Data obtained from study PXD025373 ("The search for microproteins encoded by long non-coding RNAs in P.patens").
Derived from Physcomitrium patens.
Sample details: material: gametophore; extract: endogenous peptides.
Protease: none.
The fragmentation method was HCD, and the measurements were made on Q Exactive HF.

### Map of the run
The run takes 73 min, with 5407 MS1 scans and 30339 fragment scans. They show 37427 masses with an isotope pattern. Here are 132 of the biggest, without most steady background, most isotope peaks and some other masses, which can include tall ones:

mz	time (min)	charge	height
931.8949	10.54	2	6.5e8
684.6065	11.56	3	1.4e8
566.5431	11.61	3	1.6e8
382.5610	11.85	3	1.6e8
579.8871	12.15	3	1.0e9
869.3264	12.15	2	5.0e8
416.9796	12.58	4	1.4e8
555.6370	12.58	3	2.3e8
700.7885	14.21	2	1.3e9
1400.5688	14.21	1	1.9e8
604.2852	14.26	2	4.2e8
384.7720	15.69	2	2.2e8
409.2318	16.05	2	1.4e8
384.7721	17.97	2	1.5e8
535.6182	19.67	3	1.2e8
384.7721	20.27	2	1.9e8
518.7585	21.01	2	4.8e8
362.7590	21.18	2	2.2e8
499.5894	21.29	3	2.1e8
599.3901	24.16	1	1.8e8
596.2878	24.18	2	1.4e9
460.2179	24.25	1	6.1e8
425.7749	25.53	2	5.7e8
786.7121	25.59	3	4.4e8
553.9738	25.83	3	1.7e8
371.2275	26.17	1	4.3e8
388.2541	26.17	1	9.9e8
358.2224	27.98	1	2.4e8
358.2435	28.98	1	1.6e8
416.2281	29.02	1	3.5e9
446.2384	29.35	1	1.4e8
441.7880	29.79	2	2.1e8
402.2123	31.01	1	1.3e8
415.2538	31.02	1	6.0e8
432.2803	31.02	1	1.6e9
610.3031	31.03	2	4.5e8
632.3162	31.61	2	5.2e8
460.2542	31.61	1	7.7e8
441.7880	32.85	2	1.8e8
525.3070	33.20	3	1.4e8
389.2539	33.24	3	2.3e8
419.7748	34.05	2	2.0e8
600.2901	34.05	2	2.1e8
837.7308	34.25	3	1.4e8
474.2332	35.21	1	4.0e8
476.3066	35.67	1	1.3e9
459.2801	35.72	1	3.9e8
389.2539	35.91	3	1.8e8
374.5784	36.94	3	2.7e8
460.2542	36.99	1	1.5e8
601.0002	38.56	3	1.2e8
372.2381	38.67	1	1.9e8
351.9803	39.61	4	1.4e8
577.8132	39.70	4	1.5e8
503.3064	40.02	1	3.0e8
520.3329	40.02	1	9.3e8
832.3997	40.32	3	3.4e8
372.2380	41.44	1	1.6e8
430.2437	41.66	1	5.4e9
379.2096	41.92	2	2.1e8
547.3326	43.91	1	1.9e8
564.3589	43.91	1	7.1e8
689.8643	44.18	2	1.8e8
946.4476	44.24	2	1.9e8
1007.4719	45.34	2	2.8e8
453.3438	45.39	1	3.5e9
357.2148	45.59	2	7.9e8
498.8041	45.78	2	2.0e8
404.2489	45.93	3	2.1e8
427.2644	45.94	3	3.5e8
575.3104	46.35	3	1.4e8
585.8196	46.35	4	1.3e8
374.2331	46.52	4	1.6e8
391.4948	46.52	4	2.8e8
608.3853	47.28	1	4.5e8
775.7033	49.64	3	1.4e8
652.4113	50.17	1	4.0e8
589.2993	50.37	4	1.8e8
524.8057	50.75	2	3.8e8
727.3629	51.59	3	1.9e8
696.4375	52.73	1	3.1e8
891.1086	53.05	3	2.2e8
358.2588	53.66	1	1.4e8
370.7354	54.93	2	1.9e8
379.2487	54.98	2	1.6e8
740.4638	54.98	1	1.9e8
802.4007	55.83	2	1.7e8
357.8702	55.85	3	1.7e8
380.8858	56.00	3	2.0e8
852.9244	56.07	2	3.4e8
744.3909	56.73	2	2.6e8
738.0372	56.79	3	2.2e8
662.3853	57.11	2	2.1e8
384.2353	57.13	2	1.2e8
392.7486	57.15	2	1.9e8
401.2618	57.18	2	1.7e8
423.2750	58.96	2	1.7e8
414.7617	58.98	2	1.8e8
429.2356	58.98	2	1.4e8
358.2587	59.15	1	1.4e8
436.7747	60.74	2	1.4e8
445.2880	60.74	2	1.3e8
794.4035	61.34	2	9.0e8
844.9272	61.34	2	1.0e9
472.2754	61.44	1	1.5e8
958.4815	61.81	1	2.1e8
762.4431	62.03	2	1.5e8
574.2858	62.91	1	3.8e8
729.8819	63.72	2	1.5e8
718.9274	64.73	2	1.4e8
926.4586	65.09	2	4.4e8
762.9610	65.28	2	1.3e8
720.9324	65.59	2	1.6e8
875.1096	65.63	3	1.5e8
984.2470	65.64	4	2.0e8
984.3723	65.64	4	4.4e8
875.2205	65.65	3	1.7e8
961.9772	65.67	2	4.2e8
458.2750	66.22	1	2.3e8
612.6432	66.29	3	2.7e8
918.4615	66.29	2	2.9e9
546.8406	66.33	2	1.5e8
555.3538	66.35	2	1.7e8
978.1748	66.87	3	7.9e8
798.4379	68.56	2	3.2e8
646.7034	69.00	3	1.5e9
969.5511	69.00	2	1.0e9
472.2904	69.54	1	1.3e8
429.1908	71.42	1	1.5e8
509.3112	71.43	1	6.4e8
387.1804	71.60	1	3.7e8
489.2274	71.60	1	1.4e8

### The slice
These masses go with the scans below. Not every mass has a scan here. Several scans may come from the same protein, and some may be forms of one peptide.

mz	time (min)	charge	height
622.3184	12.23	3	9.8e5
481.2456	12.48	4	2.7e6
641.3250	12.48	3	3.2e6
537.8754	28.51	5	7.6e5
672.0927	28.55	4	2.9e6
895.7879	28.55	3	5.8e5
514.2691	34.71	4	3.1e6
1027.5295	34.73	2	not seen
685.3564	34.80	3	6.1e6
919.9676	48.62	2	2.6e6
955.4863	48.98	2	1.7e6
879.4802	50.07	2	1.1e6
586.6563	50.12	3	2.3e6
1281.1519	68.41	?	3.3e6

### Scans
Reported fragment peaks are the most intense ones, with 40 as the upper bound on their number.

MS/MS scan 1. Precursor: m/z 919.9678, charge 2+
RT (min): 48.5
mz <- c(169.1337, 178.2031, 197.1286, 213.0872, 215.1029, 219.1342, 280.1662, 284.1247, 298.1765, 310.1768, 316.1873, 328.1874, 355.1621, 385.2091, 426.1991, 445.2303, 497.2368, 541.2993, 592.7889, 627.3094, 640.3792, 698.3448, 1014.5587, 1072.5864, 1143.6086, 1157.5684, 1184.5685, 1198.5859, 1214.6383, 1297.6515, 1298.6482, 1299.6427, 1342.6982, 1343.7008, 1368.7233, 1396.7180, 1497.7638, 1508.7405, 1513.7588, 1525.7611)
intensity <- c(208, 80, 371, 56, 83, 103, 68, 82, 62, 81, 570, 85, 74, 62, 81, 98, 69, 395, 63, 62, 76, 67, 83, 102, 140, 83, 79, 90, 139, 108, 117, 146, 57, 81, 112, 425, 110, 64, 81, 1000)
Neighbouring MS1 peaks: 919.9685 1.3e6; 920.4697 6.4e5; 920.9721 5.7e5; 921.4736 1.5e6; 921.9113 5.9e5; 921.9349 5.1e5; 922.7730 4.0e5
Peak annotations:
284.1247 APD internal
355.1621 b4
426.1991 b5
497.2368 b6
541.2993 y5
698.3448 b15^2
1298.6482 b14
1299.6427 b14+i
1342.6982 y13
1343.7008 y13+i
1396.7180 y14-NH3
Interpretation: AAPDAAAEAPKGFTPPTLN
Assignment confidence: 90%
From: a variant or close relative of Photosystem I reaction center subunit II, chloroplastic (LOC112280092, A0A2K1KTI1)

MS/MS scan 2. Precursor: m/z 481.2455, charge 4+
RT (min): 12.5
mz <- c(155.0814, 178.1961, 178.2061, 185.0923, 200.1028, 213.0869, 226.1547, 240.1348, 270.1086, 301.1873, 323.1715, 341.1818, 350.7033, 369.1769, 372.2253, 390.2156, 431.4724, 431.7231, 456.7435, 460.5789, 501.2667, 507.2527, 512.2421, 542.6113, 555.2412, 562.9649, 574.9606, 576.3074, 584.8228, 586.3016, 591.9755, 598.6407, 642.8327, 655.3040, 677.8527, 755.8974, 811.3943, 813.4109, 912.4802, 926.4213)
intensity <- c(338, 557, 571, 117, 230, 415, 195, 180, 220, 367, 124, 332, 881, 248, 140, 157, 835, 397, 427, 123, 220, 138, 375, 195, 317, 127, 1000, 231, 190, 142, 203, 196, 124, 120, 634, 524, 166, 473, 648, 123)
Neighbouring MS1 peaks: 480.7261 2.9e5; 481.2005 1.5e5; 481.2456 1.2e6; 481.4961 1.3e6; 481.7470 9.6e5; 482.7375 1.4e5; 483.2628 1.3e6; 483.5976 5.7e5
Peak annotations:
185.0923 PD-CO internal
200.1028 b3
213.0869 PD internal
226.1547 KP internal
240.1348 AAP internal
270.1086 PDG internal
301.1873 y3
341.1818 KPD internal
350.7033 y7^2
369.1769 PDGV internal
372.2253 y4
390.2156 y11^3
431.4724 y17^4
431.7231 y17^4+i
456.7435 y9^2
501.2667 y5
542.6113 y16^3
555.2412 PDGVAD internal
574.9606 y17^3
576.3074 y11-NH3^2
584.8228 y11^2
598.6407 y18^3
677.8527 y13^2
755.8974 y15^2
811.3943 b17^2
813.4109 y16^2
912.4802 y9
Interpretation: GAAPDGVADQKPDAKEAPKG
Assignment confidence: 99%
From: Photosystem I reaction center subunit II, chloroplastic (LOC112280092, A0A2K1KTI1)

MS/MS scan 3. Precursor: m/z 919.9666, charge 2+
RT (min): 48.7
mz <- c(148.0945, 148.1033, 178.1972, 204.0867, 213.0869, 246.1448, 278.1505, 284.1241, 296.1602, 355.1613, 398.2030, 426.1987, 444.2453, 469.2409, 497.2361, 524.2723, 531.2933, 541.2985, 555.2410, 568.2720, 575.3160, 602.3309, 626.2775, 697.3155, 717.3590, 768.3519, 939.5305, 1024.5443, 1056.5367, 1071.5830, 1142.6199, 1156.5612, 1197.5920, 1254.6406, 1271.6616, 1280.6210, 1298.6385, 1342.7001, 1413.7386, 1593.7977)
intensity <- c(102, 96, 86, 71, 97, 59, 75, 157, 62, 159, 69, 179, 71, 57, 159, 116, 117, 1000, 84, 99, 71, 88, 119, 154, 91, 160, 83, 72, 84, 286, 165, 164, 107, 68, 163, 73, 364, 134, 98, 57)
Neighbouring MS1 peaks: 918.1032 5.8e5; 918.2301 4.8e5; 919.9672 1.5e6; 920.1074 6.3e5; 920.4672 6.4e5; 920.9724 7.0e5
The same precursor as scan 1 and at about the same time. Shared peaks include scan 1's b4, b5, b6, b14, y5 and y13.
Peak annotations:
213.0869 PD internal
246.1448 y2
278.1505 TPP-H2O internal
284.1241 APD internal
296.1602 TPP internal
355.1613 b4
398.2030 a5
426.1987 b5
444.2453 y4
469.2409 a6
497.2361 b6
524.2723 y5-NH3
531.2933 PKGFT internal
541.2985 y5
555.2410 PDAAAE internal
568.2720 b7
697.3155 b8
768.3519 b9
1071.5830 y10
1142.6199 y11
1197.5920 b13
1254.6406 y12-NH3
1271.6616 y12
1280.6210 b14-H2O
1298.6385 b14
1342.7001 y13
1413.7386 y14
1593.7977 b17
Interpretation: AAPDAAAEAPKGFTPPTLN
Assignment confidence: 99%
From: a variant or close relative of Photosystem I reaction center subunit II, chloroplastic (LOC112280092, A0A2K1KTI1)

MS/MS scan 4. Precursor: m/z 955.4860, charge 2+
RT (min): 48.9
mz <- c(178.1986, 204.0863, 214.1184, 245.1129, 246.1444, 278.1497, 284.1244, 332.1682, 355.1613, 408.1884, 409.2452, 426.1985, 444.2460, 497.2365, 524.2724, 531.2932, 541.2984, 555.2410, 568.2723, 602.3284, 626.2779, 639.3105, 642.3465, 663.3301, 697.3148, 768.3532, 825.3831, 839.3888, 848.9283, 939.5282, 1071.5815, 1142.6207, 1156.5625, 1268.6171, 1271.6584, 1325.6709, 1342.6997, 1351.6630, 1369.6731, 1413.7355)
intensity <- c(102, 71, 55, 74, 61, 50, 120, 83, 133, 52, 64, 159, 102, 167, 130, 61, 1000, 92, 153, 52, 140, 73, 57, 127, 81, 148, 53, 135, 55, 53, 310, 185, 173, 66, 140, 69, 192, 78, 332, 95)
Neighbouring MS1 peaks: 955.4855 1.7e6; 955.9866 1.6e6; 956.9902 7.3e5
Relative to scan 1, the neutral mass is about 71.04 Da heavier. Shared peaks include that scan's y5 and y13. Moved by the same mass: scan 1's b4 to 426.1985 (b5 here), b5 to 497.2365 (b6 here), b6 to 568.2723 (b7 here), b14 to 1369.6731 (b15 here).
Peak annotations:
214.1184 b3
246.1444 y2
284.1244 APD internal
355.1613 AAPD internal
408.1884 b5-H2O
409.2452 PPTL internal
426.1985 b5
444.2460 y4
497.2365 b6
524.2724 y5-NH3
531.2932 PKGFT internal
541.2984 y5
555.2410 PDAAAE internal
568.2723 b7
639.3105 b8
642.3465 y6
768.3532 b9
839.3888 b10
848.9283 y17^2
1071.5815 y10
1142.6207 y11
1268.6171 b14
1271.6584 y12
1325.6709 y13-NH3
1342.6997 y13
1351.6630 b15-H2O
1369.6731 b15
1413.7355 y14
Interpretation: AAAPDAAAEAPKGFTPPTLN
Assignment confidence: 99%
From: a variant or close relative of Photosystem I reaction center subunit II, chloroplastic (LOC112280092, A0A2K1KTI1)

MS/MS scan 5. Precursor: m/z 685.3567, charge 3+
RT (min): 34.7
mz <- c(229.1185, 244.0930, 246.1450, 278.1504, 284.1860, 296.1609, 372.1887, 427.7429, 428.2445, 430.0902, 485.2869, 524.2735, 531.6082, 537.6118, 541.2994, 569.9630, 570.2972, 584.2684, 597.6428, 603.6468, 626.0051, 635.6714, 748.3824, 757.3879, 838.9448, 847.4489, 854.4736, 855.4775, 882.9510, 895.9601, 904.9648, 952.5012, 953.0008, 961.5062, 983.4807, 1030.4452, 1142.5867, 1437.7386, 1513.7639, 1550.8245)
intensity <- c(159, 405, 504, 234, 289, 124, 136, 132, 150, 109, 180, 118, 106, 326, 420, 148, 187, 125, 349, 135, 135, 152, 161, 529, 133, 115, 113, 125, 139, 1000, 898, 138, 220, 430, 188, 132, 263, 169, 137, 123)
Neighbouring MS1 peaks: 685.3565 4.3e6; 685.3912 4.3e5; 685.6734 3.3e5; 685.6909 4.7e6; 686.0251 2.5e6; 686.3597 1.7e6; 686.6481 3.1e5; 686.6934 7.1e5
Peak annotations:
229.1185 y2-NH3
244.0930 b2
246.1450 y2
278.1504 TPP-H2O internal
296.1609 TPP internal
372.1887 b3
524.2735 y5-NH3
541.2994 y5
584.2684 b5
748.3824 b14-H2O^2
757.3879 b14^2
895.9601 b17-H2O^2
904.9648 b17^2
952.5012 b18-H2O^2
953.0008 b18-NH3^2
961.5062 b18^2
983.4807 b9
1513.7639 b14
Interpretation: DQKPDAKEAPKGFTPPTLN
Assignment confidence: 90%
From: Photosystem I reaction center subunit II, chloroplastic (LOC112280092, A0A2K1KTI1)

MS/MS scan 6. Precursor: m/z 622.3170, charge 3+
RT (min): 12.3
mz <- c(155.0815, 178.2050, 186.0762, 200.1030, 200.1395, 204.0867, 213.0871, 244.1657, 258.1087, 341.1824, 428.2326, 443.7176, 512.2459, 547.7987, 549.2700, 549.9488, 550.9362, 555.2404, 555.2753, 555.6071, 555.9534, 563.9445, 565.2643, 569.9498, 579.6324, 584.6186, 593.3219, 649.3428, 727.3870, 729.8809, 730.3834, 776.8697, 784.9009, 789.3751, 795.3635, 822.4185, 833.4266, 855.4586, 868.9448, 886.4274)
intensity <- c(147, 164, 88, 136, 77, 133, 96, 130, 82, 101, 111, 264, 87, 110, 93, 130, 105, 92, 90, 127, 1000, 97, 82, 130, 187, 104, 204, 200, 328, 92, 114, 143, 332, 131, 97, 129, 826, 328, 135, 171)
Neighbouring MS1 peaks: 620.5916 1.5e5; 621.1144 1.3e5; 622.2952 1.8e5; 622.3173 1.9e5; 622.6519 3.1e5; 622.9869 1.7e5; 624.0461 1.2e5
Against scan 2, this peptide measures about 57.02 Da lighter. Shared peaks include that scan's b3. Moved by the same mass, divided by the ion's charge: scan 2's y3 to 244.1657 (y2 here), y9 to 855.4586 (y8 here), y9^2 to 428.2326 (y8^2 here), y13^2 to 649.3428 (y12^2 here), y15^2 to 727.3870 (y14^2 here).
Peak annotations:
200.1030 b3
244.1657 y2
341.1824 KPD internal
428.2326 y8^2
547.7987 y10-NH3^2
555.2404 PDGVAD internal
555.9534 y16^3
579.6324 y17^3
649.3428 y12^2
727.3870 y14^2
784.9009 y15^2
833.4266 y16^2
855.4586 y8
868.9448 y17^2
Interpretation: GAAPDGVADQKPDAKEAPK
Assignment confidence: 90%
From: Photosystem I reaction center subunit II, chloroplastic (LOC112280092, A0A2K1KTI1)

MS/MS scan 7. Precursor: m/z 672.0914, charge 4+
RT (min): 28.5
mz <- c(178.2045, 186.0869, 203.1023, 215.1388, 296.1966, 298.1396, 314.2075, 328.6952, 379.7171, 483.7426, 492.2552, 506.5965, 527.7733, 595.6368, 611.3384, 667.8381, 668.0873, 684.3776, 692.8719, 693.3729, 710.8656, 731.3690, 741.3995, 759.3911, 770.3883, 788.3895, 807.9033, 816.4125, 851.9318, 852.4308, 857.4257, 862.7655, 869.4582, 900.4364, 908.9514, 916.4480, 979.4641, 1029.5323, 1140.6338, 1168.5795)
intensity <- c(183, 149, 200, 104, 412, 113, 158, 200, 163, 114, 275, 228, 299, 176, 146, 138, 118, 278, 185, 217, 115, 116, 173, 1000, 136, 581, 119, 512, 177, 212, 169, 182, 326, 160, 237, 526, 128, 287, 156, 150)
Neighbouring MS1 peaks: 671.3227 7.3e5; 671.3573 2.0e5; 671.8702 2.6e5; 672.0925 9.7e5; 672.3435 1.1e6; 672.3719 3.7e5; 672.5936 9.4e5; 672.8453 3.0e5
Peak annotations:
186.0869 GQ internal
298.1396 PAE internal
483.7426 b9-NH3^2
492.2552 b9^2
506.5965 y13^3
527.7733 b10^2
667.8381 parent-NH3^4
668.0873 parent-NH3^4+i
684.3776 b6
710.8656 y12^2
741.3995 b7
759.3911 y13^2
807.9033 y14-NH3^2
816.4125 y14^2
851.9318 y15^2
852.4308 b8-NH3
862.7655 y23^3
869.4582 b8
900.4364 y16-NH3^2
908.9514 y16^2
979.4641 y8
1168.5795 b11
Interpretation: VNNRSIGQNANPAELKFAHKQAYD
Assignment confidence: 90%
From: a variant or close relative of Photosystem I reaction center subunit II, chloroplastic (LOC112280092, A0A2K1KTI1)

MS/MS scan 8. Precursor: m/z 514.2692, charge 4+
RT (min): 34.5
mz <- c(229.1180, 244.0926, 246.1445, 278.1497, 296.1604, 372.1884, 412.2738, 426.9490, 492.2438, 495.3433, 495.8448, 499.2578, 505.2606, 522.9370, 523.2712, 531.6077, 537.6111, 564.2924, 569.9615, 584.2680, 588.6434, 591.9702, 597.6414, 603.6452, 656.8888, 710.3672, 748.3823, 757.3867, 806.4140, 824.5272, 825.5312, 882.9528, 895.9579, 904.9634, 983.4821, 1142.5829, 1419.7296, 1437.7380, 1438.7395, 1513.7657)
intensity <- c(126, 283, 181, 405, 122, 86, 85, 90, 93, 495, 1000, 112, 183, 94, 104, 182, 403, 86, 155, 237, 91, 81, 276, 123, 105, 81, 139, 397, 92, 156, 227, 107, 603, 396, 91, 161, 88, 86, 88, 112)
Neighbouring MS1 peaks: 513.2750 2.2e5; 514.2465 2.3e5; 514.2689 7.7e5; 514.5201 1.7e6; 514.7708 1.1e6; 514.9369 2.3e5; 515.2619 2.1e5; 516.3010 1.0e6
The same neutral mass as scan 5, at another charge and at about the same time. Shared peaks include that scan's b2, b3, b5, b9, b14, b14^2, b17^2 and y2.
Peak annotations:
229.1180 y2-NH3
244.0926 b2
246.1445 y2
278.1497 TPP-H2O internal
296.1604 TPP internal
372.1884 b3
492.2438 b9^2
505.2606 b14^3
537.6111 b15^3
569.9615 b16^3
584.2680 b5
603.6452 b17^3
748.3823 b14-H2O^2
757.3867 b14^2
895.9579 b17-H2O^2
904.9634 b17^2
983.4821 b9
1513.7657 b14
Interpretation: DQKPDAKEAPKGFTPPTLN
Assignment confidence: 90%
From: Photosystem I reaction center subunit II, chloroplastic (LOC112280092, A0A2K1KTI1)

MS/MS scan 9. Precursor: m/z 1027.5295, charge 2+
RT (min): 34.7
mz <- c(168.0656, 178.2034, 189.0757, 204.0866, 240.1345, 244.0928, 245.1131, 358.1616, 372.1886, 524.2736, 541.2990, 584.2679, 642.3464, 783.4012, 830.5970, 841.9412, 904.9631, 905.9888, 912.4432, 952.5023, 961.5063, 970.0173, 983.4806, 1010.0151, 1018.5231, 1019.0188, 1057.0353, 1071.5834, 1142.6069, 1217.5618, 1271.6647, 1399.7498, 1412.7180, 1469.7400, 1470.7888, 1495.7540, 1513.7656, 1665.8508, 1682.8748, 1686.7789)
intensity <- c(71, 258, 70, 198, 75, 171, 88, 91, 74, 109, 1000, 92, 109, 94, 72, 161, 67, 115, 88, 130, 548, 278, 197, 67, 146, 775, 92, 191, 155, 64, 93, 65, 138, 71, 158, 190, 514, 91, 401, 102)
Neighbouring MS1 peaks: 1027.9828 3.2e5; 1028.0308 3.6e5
Same neutral mass as scan 8, at another charge and at about the same time. The peaks in common include that scan's b2, b3, b5, b9, b14 and b17^2.
Peak annotations:
244.0928 b2
372.1886 b3
524.2736 y5-NH3
541.2990 y5
584.2679 b5
642.3464 y6
783.4012 b7
841.9412 y16^2
904.9631 b17^2
905.9888 y17^2
912.4432 b8
952.5023 b18-H2O^2
961.5063 b18^2
970.0173 y18^2
983.4806 b9
1018.5231 parent-H2O^2
1019.0188 parent-NH3^2
1071.5834 y10
1271.6647 y12
1399.7498 y13
1412.7180 b13
1470.7888 y14
1495.7540 b14-H2O
1513.7656 b14
1665.8508 y16-NH3
1682.8748 y16
Interpretation: DQKPDAKEAPKGFTPPTLN
Assignment confidence: 99%
From: Photosystem I reaction center subunit II, chloroplastic (LOC112280092, A0A2K1KTI1)

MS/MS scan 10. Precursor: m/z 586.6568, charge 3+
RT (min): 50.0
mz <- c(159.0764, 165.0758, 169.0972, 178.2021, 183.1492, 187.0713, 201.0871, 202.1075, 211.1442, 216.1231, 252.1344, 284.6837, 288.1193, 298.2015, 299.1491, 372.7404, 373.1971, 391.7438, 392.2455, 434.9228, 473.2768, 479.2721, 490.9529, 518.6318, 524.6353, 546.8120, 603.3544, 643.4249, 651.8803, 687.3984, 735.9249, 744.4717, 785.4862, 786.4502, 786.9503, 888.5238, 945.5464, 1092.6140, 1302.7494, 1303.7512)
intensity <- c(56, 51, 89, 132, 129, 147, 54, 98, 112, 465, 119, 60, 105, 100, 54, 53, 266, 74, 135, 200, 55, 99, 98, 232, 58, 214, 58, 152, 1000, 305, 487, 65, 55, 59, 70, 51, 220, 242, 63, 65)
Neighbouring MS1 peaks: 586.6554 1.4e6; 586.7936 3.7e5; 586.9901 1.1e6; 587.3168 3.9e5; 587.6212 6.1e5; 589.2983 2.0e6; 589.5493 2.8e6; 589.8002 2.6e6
Peak annotations:
159.0764 a2
169.0972 PA internal
183.1492 PI-CO internal
187.0713 b2
211.1442 PI internal
288.1193 b3
372.7404 y7^2
473.2768 y10^2
490.9529 y15^3
524.6353 y16^3
546.8120 y11^2
603.3544 y12^2
643.4249 y6
651.8803 y13^2
687.3984 y14^2
735.9249 y15^2
744.4717 y7
786.4502 y16^2
786.9503 y16^2+i
888.5238 y9
945.5464 y10
1092.6140 y11
1302.7494 y13
1303.7512 y13+i
Interpretation: ADTPAPIFGGSTGGLLRK
Assignment confidence: 99%
From: Photosystem I reaction center subunit II, chloroplastic (LOC112280092, A0A2K1KTI1)

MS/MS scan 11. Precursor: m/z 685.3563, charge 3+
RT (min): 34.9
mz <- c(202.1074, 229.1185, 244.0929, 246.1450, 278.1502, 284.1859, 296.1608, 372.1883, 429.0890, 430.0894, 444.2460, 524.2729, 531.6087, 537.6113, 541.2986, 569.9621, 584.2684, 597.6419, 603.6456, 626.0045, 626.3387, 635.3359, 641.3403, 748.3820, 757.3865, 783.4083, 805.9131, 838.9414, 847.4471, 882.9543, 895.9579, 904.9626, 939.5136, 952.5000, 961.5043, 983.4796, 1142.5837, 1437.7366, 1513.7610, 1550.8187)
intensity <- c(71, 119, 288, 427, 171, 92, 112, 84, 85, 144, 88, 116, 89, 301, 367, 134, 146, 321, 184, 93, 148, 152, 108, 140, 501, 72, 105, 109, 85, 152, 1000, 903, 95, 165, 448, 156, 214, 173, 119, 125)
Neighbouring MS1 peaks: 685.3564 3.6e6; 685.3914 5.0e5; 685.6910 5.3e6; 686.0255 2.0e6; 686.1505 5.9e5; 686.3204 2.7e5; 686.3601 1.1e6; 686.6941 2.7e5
The same neutral mass as scan 8, in a different charge state and at about the same time. Shared peaks include scan 8's b2, b3, b5, b9, b14, b14^2, b17^2 and y2.
Peak annotations:
229.1185 y2-NH3
244.0929 b2
246.1450 y2
278.1502 TPP-H2O internal
296.1608 TPP internal
372.1883 b3
444.2460 y4
524.2729 y5-NH3
541.2986 y5
584.2684 b5
748.3820 b14-H2O^2
757.3865 b14^2
805.9131 b15^2
895.9579 b17-H2O^2
904.9626 b17^2
952.5000 b18-H2O^2
961.5043 b18^2
983.4796 b9
1513.7610 b14
Interpretation: DQKPDAKEAPKGFTPPTLN
Assignment confidence: 99%
From: Photosystem I reaction center subunit II, chloroplastic (LOC112280092, A0A2K1KTI1)

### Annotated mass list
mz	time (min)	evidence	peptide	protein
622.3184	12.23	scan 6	GAAPDGVADQKPDAKEAPK	Photosystem I reaction center subunit II, chloroplastic (A0A2K1KTI1)
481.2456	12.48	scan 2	GAAPDGVADQKPDAKEAPKG	Photosystem I reaction center subunit II, chloroplastic (A0A2K1KTI1)
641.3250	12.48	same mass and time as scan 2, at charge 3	GAAPDGVADQKPDAKEAPKG	Photosystem I reaction center subunit II, chloroplastic (A0A2K1KTI1)
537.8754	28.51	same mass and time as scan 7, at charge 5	VNNRSIGQNANPAELKFAHKQAYD	a variant or close relative of Photosystem I reaction center subunit II, chloroplastic (A0A2K1KTI1)
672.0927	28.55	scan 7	VNNRSIGQNANPAELKFAHKQAYD	a variant or close relative of Photosystem I reaction center subunit II, chloroplastic (A0A2K1KTI1)
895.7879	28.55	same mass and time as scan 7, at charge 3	VNNRSIGQNANPAELKFAHKQAYD	a variant or close relative of Photosystem I reaction center subunit II, chloroplastic (A0A2K1KTI1)
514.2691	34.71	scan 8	DQKPDAKEAPKGFTPPTLN	Photosystem I reaction center subunit II, chloroplastic (A0A2K1KTI1)
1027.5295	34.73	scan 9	DQKPDAKEAPKGFTPPTLN	Photosystem I reaction center subunit II, chloroplastic (A0A2K1KTI1)
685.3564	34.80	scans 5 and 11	DQKPDAKEAPKGFTPPTLN	Photosystem I reaction center subunit II, chloroplastic (A0A2K1KTI1)
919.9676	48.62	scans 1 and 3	AAPDAAAEAPKGFTPPTLN	a variant or close relative of Photosystem I reaction center subunit II, chloroplastic (A0A2K1KTI1)
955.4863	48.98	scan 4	AAAPDAAAEAPKGFTPPTLN	a variant or close relative of Photosystem I reaction center subunit II, chloroplastic (A0A2K1KTI1)
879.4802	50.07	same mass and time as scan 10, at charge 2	ADTPAPIFGGSTGGLLRK	Photosystem I reaction center subunit II, chloroplastic (A0A2K1KTI1)
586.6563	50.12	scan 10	ADTPAPIFGGSTGGLLRK	Photosystem I reaction center subunit II, chloroplastic (A0A2K1KTI1)
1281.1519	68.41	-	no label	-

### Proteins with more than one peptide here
- Scans 1, 2, 3, 4, 5, 6, 7, 8, 9, 10 and 11: 7 peptides of Photosystem I reaction center subunit II, chloroplastic (LOC112280092, A0A2K1KTI1) or of its close relatives.